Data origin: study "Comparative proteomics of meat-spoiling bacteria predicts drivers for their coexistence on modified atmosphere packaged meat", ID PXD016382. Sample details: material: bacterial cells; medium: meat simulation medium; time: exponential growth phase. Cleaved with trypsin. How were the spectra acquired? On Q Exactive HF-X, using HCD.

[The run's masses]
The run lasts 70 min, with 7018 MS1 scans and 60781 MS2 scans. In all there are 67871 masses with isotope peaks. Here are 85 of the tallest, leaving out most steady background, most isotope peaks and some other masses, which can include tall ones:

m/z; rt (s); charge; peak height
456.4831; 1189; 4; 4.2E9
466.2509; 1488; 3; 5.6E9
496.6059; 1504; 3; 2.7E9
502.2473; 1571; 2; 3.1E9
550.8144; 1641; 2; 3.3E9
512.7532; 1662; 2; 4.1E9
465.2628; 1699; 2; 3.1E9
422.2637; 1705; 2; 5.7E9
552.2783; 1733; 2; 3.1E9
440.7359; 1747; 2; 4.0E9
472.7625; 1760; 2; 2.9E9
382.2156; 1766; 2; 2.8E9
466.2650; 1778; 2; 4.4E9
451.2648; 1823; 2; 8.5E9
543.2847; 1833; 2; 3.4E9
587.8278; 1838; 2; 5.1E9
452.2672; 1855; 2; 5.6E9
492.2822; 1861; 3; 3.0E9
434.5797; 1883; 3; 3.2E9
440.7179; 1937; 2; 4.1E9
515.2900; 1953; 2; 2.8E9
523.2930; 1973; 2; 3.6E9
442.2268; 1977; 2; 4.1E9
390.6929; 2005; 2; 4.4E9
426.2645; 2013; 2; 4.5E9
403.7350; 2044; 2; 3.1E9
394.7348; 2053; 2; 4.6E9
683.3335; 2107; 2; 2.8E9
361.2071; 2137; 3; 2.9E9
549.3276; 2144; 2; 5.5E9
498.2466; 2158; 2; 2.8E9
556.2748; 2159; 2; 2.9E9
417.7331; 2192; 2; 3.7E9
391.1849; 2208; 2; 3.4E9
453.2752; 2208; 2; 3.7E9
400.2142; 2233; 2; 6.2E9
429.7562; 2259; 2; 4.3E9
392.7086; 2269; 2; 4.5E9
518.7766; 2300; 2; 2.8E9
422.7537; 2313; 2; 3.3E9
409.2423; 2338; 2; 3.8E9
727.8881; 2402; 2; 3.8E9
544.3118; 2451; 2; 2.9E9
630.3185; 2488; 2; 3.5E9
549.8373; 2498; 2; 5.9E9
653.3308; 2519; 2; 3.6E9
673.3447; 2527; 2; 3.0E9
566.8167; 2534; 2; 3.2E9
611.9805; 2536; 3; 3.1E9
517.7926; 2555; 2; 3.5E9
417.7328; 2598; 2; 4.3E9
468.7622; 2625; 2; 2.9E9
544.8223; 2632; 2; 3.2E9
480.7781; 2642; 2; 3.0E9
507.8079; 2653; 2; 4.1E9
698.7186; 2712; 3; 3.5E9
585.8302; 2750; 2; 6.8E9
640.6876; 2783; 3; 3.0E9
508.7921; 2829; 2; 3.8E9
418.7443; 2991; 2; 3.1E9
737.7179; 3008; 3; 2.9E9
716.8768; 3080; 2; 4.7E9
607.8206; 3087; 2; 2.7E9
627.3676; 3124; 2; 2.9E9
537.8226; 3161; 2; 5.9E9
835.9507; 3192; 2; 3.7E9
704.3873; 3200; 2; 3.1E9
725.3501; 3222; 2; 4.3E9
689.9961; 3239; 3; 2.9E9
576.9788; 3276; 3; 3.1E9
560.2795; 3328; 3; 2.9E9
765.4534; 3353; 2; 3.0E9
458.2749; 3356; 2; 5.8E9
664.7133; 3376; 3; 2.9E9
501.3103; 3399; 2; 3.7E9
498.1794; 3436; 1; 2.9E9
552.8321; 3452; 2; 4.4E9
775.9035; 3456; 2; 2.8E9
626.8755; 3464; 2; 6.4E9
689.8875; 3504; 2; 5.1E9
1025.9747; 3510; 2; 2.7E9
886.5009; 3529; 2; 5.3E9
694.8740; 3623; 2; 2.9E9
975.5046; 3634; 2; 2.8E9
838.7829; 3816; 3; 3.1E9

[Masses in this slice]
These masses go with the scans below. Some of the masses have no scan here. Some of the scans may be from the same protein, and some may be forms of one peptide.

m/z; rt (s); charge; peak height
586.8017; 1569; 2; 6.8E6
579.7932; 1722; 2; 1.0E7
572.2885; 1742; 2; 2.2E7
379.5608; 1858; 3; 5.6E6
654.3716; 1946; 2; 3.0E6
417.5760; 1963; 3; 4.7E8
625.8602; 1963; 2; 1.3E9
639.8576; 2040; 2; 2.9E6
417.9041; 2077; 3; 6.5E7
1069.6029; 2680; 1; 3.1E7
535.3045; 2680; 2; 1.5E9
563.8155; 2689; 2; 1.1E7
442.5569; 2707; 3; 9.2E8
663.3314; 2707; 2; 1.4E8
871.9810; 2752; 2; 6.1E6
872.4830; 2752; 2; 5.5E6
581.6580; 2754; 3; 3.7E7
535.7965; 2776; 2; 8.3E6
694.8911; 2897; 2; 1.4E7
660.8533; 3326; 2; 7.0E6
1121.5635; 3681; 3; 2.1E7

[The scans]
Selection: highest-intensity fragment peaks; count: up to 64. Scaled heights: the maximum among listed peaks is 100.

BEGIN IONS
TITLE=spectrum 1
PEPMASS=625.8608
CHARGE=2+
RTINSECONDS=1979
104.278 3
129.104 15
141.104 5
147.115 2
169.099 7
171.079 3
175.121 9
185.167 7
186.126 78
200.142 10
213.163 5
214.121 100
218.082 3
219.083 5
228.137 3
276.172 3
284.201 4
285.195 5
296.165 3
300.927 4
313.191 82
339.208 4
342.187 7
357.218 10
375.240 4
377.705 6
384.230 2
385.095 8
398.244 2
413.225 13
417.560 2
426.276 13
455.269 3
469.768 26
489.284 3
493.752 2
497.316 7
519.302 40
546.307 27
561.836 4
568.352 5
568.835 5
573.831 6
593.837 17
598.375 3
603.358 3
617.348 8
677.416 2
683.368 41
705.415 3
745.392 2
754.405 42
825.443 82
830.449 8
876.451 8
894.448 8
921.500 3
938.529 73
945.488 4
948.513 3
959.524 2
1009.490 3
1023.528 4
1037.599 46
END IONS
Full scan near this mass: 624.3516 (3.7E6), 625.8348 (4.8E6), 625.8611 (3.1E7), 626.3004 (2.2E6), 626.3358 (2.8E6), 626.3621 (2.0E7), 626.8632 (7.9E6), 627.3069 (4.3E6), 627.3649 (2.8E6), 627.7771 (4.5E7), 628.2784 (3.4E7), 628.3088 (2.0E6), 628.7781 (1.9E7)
Match: NVVIAAHGNSLR (prob. 99%)
Annotated peaks: 175.121 y1 | 185.167 internal VI-28 | 186.126 a2 | 213.163 internal VI | 214.121 b2 | 284.201 internal VIA | 285.195 a3 | 296.165 b3-17 | 313.191 b3 | 342.187 y6^2+ | 375.240 y3 | 377.705 y7^2+ | 413.225 y8^2+ | 426.276 b4 | 469.768 y9^2+ | 489.284 y4 | 497.316 b5 | 519.302 y10^2+ | 546.307 y5 | 568.352 b6 | 568.835 y11^2+ | 617.348 precursor-17^2+ | 677.416 a7 | 683.368 y6 | 705.415 b7 | 754.405 y7 | 825.443 y8 | 921.500 y9-17 | 938.529 y9 | 1037.599 y10

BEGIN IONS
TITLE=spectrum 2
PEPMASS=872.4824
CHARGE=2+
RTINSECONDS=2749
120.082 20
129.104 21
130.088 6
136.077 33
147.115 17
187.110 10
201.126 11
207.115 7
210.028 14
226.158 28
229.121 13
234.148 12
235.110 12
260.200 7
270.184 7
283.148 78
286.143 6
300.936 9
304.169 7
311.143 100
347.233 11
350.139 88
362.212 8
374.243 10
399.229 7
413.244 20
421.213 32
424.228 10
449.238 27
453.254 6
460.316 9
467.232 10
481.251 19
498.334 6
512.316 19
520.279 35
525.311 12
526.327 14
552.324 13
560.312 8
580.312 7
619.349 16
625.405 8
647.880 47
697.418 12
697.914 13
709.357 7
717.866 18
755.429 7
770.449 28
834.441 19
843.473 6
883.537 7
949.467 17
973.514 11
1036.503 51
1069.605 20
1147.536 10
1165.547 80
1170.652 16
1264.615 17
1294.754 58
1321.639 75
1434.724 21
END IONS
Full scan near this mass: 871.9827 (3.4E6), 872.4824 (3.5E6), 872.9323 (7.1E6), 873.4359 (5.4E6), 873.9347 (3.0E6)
Match: YADVPKGELPLGENLK selected as M+1 (prob. 99%)
Annotated peaks: 129.104 y1-18 | 130.088 y1-17 | 136.077 imm(Y) | 147.115 y1 | 207.115 a2 | 235.110 b2 | 260.200 y2 | 286.143 internal ADV | 350.139 b3 | 374.243 y3 | 525.311 internal PKGEL | 560.312 y5 | 647.880 y12^2+ | 697.418 y13^2+ | 697.914 y13^2+ iso1 | 770.449 y7 | 883.537 y8 | 973.514 b9 | 1069.605 y10 | 1294.754 y12

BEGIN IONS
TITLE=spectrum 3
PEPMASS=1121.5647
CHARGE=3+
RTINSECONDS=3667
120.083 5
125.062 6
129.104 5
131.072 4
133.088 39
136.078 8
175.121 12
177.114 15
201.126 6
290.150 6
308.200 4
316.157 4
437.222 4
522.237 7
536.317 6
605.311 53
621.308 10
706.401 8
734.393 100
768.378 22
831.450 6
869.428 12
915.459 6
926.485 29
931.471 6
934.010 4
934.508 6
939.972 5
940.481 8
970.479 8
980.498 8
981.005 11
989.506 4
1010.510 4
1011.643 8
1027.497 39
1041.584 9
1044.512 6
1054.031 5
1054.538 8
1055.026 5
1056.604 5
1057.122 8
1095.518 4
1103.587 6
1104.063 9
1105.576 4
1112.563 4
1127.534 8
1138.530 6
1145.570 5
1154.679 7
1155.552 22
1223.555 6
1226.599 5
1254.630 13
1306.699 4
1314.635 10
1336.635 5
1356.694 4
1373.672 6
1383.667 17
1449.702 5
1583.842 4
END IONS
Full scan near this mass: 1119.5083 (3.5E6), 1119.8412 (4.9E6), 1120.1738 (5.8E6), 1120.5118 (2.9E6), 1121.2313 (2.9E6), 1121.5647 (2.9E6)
Match: RSYDVLPPLLDSYEETVEVQGTTYPAFDR selected as M+2 (prob. 99%)
Annotated peaks: 120.083 imm(F) | 136.078 imm(Y) | 175.121 y1 | 201.126 internal TV | 290.150 y2 | 308.200 internal LPP | 316.157 internal LDS | 437.222 y3 | 522.237 b4 | 536.317 internal PPLLD | 605.311 y5 | 621.308 b5 | 706.401 a6 | 734.393 b6 | 768.378 y6 | 831.450 b7 | 869.428 y7 | 939.972 b16^2+ | 940.481 b16^2+ iso1 | 970.479 y8 | 980.498 b17-18^2+ | 981.005 b17-18^2+ iso1 | 989.506 b17^2+ | 1027.497 y9 | 1041.584 b9 | 1054.031 b18^2+ | 1054.538 b18^2+ iso1 | 1138.530 y10-17 | 1154.679 b10 | 1155.552 y10 | 1254.630 y11 | 1383.667 y12

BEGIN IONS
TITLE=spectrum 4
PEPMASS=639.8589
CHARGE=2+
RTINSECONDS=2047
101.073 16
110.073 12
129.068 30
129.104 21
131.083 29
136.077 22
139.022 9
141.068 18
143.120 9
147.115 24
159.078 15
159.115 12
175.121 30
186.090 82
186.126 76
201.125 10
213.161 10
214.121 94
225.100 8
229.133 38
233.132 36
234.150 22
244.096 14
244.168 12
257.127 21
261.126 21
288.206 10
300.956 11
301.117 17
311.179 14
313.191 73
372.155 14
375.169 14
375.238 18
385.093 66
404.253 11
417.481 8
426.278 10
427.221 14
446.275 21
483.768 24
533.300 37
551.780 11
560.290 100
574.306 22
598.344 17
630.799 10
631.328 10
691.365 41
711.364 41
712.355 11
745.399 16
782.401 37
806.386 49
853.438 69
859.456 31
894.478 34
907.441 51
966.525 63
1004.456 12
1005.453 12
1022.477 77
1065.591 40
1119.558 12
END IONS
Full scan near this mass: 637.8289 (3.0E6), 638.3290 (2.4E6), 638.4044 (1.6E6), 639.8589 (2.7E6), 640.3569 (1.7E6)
Against scan 1, the neutral mass is about 28.00 Da heavier. The peaks in common include scan 1's b2, b3, b4 and y1. Moved by the same mass, divided by the ion's charge: that scan's y5 to 574.306, y6 to 711.364, y7 to 782.401, y8 to 853.438, y8^2+ to 427.221.
Match: NVVIAAHGNS(fo)LR (prob. 80%); another sequence or form (prob. 20%)
Annotated peaks: 110.073 imm(H) | 175.121 y1 | 186.126 a2 | 214.121 b2 | 288.206 y2 | 313.191 b3 | 426.278 b4 | 427.221 y8^2+ | 483.768 y9^2+ | 533.300 y10^2+ | 574.306 y5 | 711.364 y6 | 782.401 y7 | 853.438 y8 | 859.456 b9-17 | 966.525 y9 | 1065.591 y10

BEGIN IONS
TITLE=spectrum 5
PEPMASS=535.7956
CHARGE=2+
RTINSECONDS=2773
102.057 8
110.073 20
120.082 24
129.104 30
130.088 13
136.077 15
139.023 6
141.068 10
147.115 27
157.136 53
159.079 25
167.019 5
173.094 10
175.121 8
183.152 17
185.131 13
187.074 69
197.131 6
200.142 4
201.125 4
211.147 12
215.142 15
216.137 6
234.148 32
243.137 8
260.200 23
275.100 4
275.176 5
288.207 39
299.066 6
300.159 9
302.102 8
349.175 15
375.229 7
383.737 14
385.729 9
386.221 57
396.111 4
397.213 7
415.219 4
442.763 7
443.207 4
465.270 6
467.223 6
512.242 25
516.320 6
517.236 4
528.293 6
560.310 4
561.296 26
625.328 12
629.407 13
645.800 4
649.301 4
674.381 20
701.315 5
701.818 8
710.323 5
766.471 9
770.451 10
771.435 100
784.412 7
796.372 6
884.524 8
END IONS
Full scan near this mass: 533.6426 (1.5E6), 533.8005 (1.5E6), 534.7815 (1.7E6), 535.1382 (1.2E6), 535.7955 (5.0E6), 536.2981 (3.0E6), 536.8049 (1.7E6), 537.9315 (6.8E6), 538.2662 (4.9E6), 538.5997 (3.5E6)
Match: GELPLGEN(deam)LK (prob. 99%)
Annotated peaks: 102.057 imm(E) | 129.104 y1-18 | 130.088 y1-17 | 147.115 y1 | 159.079 a2 | 183.152 internal LP-28 | 187.074 b2 | 211.147 internal LP | 215.142 internal EL-28 | 243.137 internal EL | 260.200 y2 | 300.159 b3 | 302.102 internal GEN(deam) | 375.229 y3 | 386.221 y7^2+ | 397.213 b4 | 442.763 y8^2+ | 512.242 internal PLGEN(deam) | 561.296 y5 | 625.328 internal PLGEN(deam)L | 674.381 y6 | 771.435 y7 | 884.524 y8

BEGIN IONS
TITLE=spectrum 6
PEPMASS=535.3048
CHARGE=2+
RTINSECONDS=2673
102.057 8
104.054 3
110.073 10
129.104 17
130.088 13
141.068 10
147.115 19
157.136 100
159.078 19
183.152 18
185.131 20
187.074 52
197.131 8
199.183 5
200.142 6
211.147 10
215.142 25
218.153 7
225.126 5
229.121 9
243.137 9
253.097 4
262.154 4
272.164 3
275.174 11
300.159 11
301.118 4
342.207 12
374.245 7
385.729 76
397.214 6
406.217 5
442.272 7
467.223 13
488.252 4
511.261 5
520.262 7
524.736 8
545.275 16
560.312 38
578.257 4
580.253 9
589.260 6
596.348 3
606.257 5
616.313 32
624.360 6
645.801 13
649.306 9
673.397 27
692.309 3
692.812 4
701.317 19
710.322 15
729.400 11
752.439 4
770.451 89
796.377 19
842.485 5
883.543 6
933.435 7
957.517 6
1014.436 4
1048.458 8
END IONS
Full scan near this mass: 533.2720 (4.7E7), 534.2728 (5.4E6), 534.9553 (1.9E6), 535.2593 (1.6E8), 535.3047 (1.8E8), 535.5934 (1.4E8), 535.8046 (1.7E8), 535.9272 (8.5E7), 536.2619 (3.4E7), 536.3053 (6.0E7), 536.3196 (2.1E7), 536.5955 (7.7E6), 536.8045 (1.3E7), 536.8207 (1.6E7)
Compared with scan 5, the neutral mass is about 0.98 Da lighter. Shared peaks include that scan's b2, b3, b4 and y1. Shifted by that mass, divided by the ion's charge: scan 5's y3 to 374.245, y5 to 560.312, y6 to 673.397, y7 to 770.451, y7^2+ to 385.729.
Match: GELPLGENLK (prob. 99%)
Annotated peaks: 102.057 imm(E) | 129.104 y1-18 | 130.088 y1-17 | 147.115 y1 | 159.078 a2 | 187.074 b2 | 272.164 a3 | 300.159 b3 | 301.118 internal GEN | 374.245 y3 | 385.729 y7^2+ | 397.214 b4 | 442.272 y8^2+ | 511.261 internal PLGEN | 560.312 y5 | 673.397 y6 | 752.439 y7-18 | 770.451 y7 | 883.543 y8
Probably mixed in: AIELEDHFENMGAK [z=3] - 185.131 b2 | 218.153 y2 | 275.174 y3 | 406.217 y4 | 520.262 y5 | 649.306 y6 | 796.377 y7 | 933.435 y8 | 1048.458 y9

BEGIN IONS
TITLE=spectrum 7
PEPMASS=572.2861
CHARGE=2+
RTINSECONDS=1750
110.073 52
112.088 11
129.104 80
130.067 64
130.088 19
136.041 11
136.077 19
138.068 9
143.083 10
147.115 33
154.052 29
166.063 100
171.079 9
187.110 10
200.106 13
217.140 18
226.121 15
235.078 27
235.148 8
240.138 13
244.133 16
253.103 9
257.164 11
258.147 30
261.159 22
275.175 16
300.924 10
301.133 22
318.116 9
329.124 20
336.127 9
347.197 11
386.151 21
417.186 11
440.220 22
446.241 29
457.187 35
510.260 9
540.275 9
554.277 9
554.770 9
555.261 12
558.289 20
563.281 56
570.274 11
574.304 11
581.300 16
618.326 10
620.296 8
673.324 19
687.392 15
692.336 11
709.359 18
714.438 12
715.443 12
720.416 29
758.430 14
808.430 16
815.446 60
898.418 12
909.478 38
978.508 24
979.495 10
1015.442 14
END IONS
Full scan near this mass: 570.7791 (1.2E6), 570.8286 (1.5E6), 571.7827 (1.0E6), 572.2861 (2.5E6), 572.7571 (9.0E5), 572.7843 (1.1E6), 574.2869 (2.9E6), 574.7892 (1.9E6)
Match: (fo)-HYGALQGQNK (prob. 90%)
Annotated peaks: 110.073 imm(H) | 129.104 y1-18 | 130.088 y1-17 | 136.077 imm(Y) | 138.068 a1 | 147.115 y1 | 166.063 b1 | 244.133 y2-17 | 261.159 y2 | 301.133 a2 | 386.151 b3 | 446.241 y4 | 457.187 b4 | 563.281 precursor-18^2+ | 570.274 b5 | 574.304 y5 | 687.392 y6 | 758.430 y7 | 815.446 y8 | 978.508 y9

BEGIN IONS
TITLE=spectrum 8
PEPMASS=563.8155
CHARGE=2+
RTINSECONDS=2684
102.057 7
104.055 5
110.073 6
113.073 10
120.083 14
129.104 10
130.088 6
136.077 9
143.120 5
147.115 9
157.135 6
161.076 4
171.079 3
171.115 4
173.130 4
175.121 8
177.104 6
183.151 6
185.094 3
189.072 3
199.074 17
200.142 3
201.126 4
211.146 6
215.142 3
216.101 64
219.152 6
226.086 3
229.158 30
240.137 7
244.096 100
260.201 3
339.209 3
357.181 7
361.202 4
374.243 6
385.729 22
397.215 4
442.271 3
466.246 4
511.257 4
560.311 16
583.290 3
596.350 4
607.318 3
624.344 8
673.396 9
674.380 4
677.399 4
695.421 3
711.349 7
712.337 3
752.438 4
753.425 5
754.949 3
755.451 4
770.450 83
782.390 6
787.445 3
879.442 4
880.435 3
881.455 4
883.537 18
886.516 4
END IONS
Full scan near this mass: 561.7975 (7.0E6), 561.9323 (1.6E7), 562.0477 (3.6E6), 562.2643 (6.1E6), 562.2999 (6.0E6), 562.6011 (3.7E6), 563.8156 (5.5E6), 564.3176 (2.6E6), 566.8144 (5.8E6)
Against scan 6, the neutral mass is about 57.02 Da heavier. Shared peaks include scan 6's y1, y3, y5, y6, y7, y7^2+, y8 and y8^2+. Shifted by that mass: scan 6's b2 to 244.096, b3 to 357.181.
Match: (cam)-GELPLGENLK (prob. 65%); GE(cam)LPLGENLK (prob. 5%); another sequence or form (prob. 30%)
These differ only in where the modification sits.
Annotated peaks, assuming the first: 102.057 imm(E) | 129.104 y1-18 | 130.088 y1-17 | 143.120 internal LG-28 | 147.115 y1 | 171.115 internal LG | 183.151 internal LP-28 | 211.146 internal LP | 216.101 a2 | 226.086 b2-18 | 244.096 b2 | 260.201 y2 | 357.181 b3 | 374.243 y3 | 385.729 y7^2+ | 397.215 internal PLGE | 442.271 y8^2+ | 511.257 internal PLGEN | 560.311 y5 | 596.350 a6 | 624.344 b6 | 673.396 y6 | 752.438 y7-18 | 753.425 y7-17 | 770.450 y7 | 883.537 y8

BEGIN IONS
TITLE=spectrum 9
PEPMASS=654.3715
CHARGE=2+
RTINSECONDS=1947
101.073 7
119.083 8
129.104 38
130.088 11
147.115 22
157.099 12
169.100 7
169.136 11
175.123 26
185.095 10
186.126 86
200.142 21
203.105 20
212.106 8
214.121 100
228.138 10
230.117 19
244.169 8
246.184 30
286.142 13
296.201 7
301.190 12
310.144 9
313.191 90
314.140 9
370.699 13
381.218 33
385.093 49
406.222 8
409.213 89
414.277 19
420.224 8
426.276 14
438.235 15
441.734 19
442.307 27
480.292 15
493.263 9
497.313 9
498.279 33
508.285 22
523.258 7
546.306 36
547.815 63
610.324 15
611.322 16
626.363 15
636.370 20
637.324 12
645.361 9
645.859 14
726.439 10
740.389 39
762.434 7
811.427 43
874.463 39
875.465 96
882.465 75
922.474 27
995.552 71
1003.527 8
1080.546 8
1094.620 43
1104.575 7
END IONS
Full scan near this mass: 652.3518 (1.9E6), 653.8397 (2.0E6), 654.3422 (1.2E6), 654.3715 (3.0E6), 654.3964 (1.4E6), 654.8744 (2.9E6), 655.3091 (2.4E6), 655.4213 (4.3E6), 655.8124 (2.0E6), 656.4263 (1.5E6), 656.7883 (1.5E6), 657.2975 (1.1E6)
Against scan 1, this peptide measures about 57.02 Da heavier. The peaks in common include scan 1's b2, b3, b4, b5, y1 and y5. Moved by the same mass, divided by the ion's charge: scan 1's b7 to 762.434, y6 to 740.389, y6^2+ to 370.699, y7 to 811.427, y7^2+ to 406.222.
Match: NVVIAAH(cam)GNSLR (prob. 75%); another sequence or form (prob. 25%)
Annotated peaks: 175.123 y1 | 186.126 a2 | 214.121 b2 | 313.191 b3 | 370.699 y6^2+ | 406.222 y7^2+ | 426.276 b4 | 441.734 y8^2+ | 480.292 b5-17 | 497.313 b5 | 498.279 y9^2+ | 546.306 y5 | 547.815 y10^2+ | 645.361 precursor-18^2+ | 645.859 precursor-17^2+ | 740.389 y6 | 762.434 b7 | 811.427 y7 | 882.465 y8 | 995.552 y9 | 1094.620 y10

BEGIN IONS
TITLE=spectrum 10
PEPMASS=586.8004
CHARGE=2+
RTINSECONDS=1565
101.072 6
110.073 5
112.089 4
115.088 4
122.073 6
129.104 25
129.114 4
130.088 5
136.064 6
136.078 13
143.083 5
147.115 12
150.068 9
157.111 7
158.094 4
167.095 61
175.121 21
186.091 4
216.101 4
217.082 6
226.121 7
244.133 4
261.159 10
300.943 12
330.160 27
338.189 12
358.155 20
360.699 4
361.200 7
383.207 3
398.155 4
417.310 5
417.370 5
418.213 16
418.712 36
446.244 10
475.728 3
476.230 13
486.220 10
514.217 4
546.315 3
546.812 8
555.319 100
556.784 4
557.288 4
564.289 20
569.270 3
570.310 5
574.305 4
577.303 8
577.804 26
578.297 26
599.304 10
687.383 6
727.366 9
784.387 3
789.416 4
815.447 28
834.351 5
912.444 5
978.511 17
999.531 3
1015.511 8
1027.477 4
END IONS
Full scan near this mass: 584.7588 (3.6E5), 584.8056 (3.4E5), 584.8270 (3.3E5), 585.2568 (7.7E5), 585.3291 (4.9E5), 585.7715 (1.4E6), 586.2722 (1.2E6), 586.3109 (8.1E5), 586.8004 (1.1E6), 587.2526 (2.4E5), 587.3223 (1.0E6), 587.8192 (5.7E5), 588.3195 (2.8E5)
Against scan 7, the neutral mass is about 29.03 Da heavier. Recurring here: that scan's y1, y2, y4, y5, y6, y8 and y9. Moved by the same mass: that scan's b4 to 486.220, b5 to 599.304.
Match: H(cam)YGALQGQNK (prob. 60%); (cam)-HYGALQGQNK (prob. 30%)
These differ only in where the modification sits.
Annotated peaks, assuming the first: 101.072 imm(Q) | 110.073 imm(H) | 129.104 y1-18 | 130.088 y1-17 | 136.078 imm(Y) | 147.115 y1 | 167.095 a1 | 244.133 y2-17 | 261.159 y2 | 330.160 a2 | 358.155 b2 | 446.244 y4 | 486.220 b4 | 574.305 y5 | 577.804 precursor-18^2+ | 578.297 precursor-17^2+ | 599.304 b5 | 687.383 y6 | 727.366 b6 | 784.387 b7 | 815.447 y8 | 912.444 b8 | 978.511 y9

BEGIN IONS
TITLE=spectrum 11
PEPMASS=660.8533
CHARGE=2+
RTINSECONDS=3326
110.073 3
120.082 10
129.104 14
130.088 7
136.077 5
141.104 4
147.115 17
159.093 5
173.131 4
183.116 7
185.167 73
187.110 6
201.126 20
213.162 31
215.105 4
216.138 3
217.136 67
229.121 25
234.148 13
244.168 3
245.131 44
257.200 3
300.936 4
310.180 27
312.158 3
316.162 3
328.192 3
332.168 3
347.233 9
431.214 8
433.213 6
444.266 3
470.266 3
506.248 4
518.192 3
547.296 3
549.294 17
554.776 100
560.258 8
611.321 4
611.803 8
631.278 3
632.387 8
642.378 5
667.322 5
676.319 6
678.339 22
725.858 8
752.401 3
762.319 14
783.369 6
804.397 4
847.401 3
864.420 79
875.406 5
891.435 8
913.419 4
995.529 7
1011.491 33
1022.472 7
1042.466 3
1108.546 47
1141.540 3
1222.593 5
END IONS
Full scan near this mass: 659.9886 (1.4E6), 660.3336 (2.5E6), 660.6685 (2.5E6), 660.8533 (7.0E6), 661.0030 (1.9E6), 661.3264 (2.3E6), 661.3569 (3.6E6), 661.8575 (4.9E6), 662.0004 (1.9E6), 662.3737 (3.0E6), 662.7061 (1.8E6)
Match: VLPFWESDISK (prob. 99%)
Annotated peaks: 120.082 imm(F) | 129.104 y1-18 | 130.088 y1-17 | 147.115 y1 | 159.093 imm(W) | 173.131 internal IS-28 | 183.116 internal IS-18 | 185.167 a2 | 201.126 internal IS | 213.162 b2 | 216.138 y2-18 | 217.136 internal PF-28 | 229.121 internal DI | 234.148 y2 | 245.131 internal PF | 347.233 y3 | 431.214 internal PFW | 506.248 y8^2+ | 518.192 internal WESD | 549.294 y5 | 554.776 y9^2+ | 560.258 internal PFWE | 611.321 y10^2+ | 678.339 y6 | 762.319 internal PFWESD | 847.401 y7-17 | 864.420 y7 | 1011.491 y8 | 1108.546 y9

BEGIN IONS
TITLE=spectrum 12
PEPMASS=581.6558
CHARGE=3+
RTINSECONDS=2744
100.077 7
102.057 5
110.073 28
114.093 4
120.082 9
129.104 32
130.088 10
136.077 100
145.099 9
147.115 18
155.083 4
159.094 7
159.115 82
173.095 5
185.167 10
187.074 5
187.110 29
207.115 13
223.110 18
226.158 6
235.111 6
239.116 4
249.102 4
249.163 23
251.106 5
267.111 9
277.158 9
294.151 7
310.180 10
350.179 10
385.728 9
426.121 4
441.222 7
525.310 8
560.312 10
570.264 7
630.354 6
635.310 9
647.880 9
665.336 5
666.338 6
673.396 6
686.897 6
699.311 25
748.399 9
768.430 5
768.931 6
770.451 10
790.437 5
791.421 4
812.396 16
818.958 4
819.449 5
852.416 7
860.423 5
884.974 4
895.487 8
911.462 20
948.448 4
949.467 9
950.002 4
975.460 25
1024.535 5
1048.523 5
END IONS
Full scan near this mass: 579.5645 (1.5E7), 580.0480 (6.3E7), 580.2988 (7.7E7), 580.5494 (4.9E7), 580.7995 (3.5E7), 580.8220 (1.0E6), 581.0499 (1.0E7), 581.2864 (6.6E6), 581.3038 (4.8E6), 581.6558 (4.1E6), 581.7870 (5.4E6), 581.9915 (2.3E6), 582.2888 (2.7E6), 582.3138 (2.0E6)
Compared with scan 6, this peptide measures about 673.35 Da heavier. Shared peaks include scan 6's y1, y5, y6, y7 and y7^2+. Shifted by that mass: scan 6's b2 to 860.423 (b8 here).
Match: YADVPKGELPLGENLK (prob. 99%)
Annotated peaks: 102.057 imm(E) | 129.104 y1-18 | 130.088 y1-17 | 136.077 imm(Y) | 147.115 y1 | 207.115 a2 | 235.111 b2 | 385.728 y7^2+ | 525.310 internal PKGEL | 560.312 y5 | 647.880 y12^2+ | 673.396 y6 | 770.451 y7 | 860.423 b8
Probably mixed in: SVYLEEFM(ox)K [z=2] - 187.110 b2 | 294.151 y2 | 441.222 y3 | 570.264 y4 | 699.311 y5 | 812.396 y6 | 975.460 y7

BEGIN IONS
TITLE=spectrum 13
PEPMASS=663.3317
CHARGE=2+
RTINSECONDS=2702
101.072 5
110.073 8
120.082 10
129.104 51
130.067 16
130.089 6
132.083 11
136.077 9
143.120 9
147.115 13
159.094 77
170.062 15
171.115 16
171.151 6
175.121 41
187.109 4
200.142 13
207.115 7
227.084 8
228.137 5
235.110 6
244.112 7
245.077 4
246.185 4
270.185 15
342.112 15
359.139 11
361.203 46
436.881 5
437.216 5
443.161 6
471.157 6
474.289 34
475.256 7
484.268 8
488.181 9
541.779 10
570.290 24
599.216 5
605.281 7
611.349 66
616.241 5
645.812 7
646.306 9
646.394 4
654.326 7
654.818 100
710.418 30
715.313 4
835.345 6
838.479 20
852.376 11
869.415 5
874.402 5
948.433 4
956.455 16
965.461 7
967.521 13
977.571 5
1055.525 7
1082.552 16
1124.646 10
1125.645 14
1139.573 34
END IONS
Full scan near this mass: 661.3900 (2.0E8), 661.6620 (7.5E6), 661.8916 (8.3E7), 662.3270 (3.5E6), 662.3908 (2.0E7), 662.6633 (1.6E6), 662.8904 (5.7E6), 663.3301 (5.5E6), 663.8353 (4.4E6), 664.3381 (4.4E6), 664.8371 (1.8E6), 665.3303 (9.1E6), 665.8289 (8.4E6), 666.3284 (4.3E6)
Match: WGDEQVHIWR (prob. 99%)
Annotated peaks: 101.072 imm(Q) | 110.073 imm(H) | 159.094 imm(W) | 175.121 y1 | 200.142 internal QV-28 | 228.137 internal QV | 244.112 b2 | 245.077 internal DE | 359.139 b3 | 361.203 y2 | 474.289 y3 | 475.256 y7-18^2+ | 484.268 y7^2+ | 488.181 b4 | 541.779 y8^2+ | 570.290 y9^2+ | 599.216 b5-17 | 611.349 y4 | 616.241 b5 | 654.326 precursor-18^2+ | 654.818 precursor-17^2+ | 710.418 y5 | 715.313 b6 | 835.345 b7-17 | 838.479 y6 | 852.376 b7 | 948.433 b8-17 | 965.461 b8 | 967.521 y7 | 1082.552 y8 | 1139.573 y9

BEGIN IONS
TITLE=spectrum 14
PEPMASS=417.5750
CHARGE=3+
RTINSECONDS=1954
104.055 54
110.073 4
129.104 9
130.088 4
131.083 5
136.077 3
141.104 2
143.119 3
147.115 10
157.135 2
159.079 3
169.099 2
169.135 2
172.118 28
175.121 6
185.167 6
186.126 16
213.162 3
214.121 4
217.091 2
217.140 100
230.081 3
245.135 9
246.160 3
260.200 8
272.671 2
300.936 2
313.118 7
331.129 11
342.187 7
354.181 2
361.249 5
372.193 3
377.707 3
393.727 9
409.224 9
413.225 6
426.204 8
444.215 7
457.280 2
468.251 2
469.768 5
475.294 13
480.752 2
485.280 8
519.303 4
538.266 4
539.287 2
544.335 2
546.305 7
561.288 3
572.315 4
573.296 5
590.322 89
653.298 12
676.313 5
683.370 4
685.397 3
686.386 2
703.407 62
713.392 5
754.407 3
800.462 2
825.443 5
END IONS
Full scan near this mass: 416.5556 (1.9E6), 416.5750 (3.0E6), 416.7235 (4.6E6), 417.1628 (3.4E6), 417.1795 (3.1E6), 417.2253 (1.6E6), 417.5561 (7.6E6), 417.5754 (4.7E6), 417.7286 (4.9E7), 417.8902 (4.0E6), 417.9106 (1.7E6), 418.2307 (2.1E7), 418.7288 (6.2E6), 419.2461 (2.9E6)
Same neutral mass as scan 1, at another charge and at about the same time. Shared peaks include that scan's y6, y6^2+, y7, y7^2+, y8, y8^2+, y9^2+ and y10^2+.
Match: NVVIAAHGNSLR (prob. 90%)
Annotated peaks: 110.073 imm(H) | 175.121 y1 | 186.126 a2 | 214.121 b2 | 342.187 y6^2+ | 377.707 y7^2+ | 413.225 y8^2+ | 469.768 y9^2+ | 519.303 y10^2+ | 546.305 y5 | 683.370 y6 | 754.407 y7 | 825.443 y8

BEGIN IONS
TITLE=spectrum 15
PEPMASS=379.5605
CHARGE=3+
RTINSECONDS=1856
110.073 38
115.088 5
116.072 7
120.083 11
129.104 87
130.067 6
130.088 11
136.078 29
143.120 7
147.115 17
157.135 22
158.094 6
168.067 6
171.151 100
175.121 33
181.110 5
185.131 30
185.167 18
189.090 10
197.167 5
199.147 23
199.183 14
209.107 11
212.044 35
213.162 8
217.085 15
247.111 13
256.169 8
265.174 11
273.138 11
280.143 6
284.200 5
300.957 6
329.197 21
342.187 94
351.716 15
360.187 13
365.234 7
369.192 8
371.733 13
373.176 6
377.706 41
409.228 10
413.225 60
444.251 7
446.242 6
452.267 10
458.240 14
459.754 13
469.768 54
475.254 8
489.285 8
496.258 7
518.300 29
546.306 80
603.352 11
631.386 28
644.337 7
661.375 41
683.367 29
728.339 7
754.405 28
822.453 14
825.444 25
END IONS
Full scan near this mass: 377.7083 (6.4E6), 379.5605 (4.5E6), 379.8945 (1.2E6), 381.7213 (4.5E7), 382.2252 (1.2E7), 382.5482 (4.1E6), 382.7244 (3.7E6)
Relative to scan 14, this peptide measures about 114.04 Da lighter. Shared peaks include that scan's y5, y6, y6^2+, y7, y7^2+, y8, y8^2+ and y9^2+.
Match: VVIAAHGNSLR (prob. 99%)
Annotated peaks: 110.073 imm(H) | 157.135 internal IA-28 | 158.094 y1-17 | 171.151 a2 | 175.121 y1 | 181.110 internal AH-28 | 185.131 internal IA | 185.167 internal VI-28 | 199.147 b2 | 209.107 internal AH | 213.162 internal VI | 256.169 internal IAA | 280.143 internal AAH | 284.200 internal VIA | 342.187 y6^2+ | 369.192 y7-17^2+ | 377.706 y7^2+ | 413.225 y8^2+ | 469.768 y9^2+ | 489.285 y4 | 546.306 y5 | 683.367 y6 | 754.405 y7 | 825.444 y8

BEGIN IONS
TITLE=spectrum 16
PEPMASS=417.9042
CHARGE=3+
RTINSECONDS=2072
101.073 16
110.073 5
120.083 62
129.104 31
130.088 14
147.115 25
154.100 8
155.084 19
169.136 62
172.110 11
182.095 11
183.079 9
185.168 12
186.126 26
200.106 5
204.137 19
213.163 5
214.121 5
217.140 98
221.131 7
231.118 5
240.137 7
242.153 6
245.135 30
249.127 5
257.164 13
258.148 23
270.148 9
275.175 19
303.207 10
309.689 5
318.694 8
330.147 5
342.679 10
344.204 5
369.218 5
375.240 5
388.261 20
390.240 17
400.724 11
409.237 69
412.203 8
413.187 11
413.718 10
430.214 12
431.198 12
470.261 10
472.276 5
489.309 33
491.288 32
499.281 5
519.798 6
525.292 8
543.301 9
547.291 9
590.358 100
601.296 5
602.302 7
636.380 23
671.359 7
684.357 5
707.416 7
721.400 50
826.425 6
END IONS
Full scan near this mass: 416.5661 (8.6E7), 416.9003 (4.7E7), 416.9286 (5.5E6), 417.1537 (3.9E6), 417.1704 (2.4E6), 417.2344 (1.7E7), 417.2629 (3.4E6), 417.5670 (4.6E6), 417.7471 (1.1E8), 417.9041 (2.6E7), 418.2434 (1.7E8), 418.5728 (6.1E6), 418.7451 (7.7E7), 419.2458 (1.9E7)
Compared with scan 1, this peptide measures about 0.98 Da heavier. Recurring here: that scan's b2 and y3. Moved by the same mass, divided by the ion's charge: that scan's y5 to 547.291, y6 to 684.357, y6^2+ to 342.679, y8 to 826.425, y8^2+ to 413.718.
Match: NVVIAAHGN(deam)SLR (prob. 70%); another sequence or form (prob. 30%)
Annotated peaks: 110.073 imm(H) | 186.126 a2 | 214.121 b2 | 342.679 y6^2+ | 344.204 b7-18^2+ | 375.240 y3 | 413.718 y8^2+ | 470.261 y9^2+ | 519.798 y10^2+ | 547.291 y5 | 684.357 y6 | 826.425 y8

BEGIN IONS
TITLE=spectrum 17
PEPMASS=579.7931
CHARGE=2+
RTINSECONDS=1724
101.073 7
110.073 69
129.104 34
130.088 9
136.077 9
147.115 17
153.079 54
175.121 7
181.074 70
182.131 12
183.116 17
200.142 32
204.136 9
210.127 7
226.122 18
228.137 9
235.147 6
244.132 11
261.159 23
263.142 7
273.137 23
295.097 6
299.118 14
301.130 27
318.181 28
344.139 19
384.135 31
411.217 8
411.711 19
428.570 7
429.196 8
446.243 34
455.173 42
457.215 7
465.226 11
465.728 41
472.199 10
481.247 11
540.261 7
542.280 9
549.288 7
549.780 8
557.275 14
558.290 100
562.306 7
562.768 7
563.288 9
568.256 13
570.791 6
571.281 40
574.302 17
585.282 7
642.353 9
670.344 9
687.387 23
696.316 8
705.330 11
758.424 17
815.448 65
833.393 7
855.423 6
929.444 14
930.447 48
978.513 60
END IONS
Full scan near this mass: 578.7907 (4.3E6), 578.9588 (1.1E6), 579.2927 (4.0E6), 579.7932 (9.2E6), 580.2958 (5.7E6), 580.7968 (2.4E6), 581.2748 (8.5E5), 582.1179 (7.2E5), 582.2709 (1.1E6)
Relative to scan 7, the neutral mass is about 15.01 Da heavier. The peaks in common include that scan's y1, y2, y4, y5, y6, y7, y8 and y9. Shifted by that mass: that scan's b1 to 181.074, b4 to 472.199, b5 to 585.282.
Match: (carb)-HYGALQGQNK (prob. 90%)
Annotated peaks: 101.073 imm(Q) | 110.073 imm(H) | 129.104 y1-18 | 130.088 y1-17 | 136.077 imm(Y) | 147.115 y1 | 153.079 a1 | 181.074 b1 | 244.132 y2-17 | 261.159 y2 | 344.139 b2 | 446.243 y4 | 472.199 b4 | 481.247 y9-17^2+ | 557.275 y5-17 | 570.791 precursor-18^2+ | 571.281 precursor-17^2+ | 574.302 y5 | 585.282 b5 | 687.387 y6 | 696.316 b6-17 | 758.424 y7 | 815.448 y8 | 978.513 y9

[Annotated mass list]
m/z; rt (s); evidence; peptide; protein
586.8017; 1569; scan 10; H(cam)YGALQGQNK (site uncertain); gpmA
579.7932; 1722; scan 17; (carb)-HYGALQGQNK; gpmA
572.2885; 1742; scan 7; (fo)-HYGALQGQNK; gpmA
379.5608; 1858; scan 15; VVIAAHGNSLR; gpmA
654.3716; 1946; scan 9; NVVIAAH(cam)GNSLR (uncertain); gpmA, if the peptide is right
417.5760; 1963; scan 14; NVVIAAHGNSLR; gpmA
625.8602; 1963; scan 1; NVVIAAHGNSLR; gpmA
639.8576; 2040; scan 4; NVVIAAHGNS(fo)LR (uncertain); gpmA, if the peptide is right
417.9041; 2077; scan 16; NVVIAAHGN(deam)SLR (uncertain); gpmA, if the peptide is right
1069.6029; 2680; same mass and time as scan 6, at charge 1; GELPLGENLK; gpmA
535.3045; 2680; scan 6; GELPLGENLK; gpmA
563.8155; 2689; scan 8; (cam)-GELPLGENLK (uncertain); gpmA, if the peptide is right
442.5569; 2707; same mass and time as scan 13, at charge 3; WGDEQVHIWR; gpmA
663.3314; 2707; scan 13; WGDEQVHIWR; gpmA
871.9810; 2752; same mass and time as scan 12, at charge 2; YADVPKGELPLGENLK; gpmA
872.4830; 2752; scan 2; YADVPKGELPLGENLK selected as M+1; gpmA
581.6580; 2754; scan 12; YADVPKGELPLGENLK; gpmA
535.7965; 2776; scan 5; GELPLGEN(deam)LK; gpmA
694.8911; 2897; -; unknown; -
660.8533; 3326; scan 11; VLPFWESDISK; gpmA
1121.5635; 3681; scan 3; RSYDVLPPLLDSYEETVEVQGTTYPAFDR selected as M+2; gpmA

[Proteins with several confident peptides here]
- Scans 1, 2, 3, 5, 6, 7, 10, 11, 12, 13, 14, 15 and 17: 8 peptides of 2,3-bisphosphoglycerate-dependent phosphoglycerate mutase (gpmA, A0AB35G0W1). These scans cover residues 89-98, 105-143, 145-160, 166-176 and 183-194 of its 237 residues. Scans 4, 8, 9 and 16 may belong here too.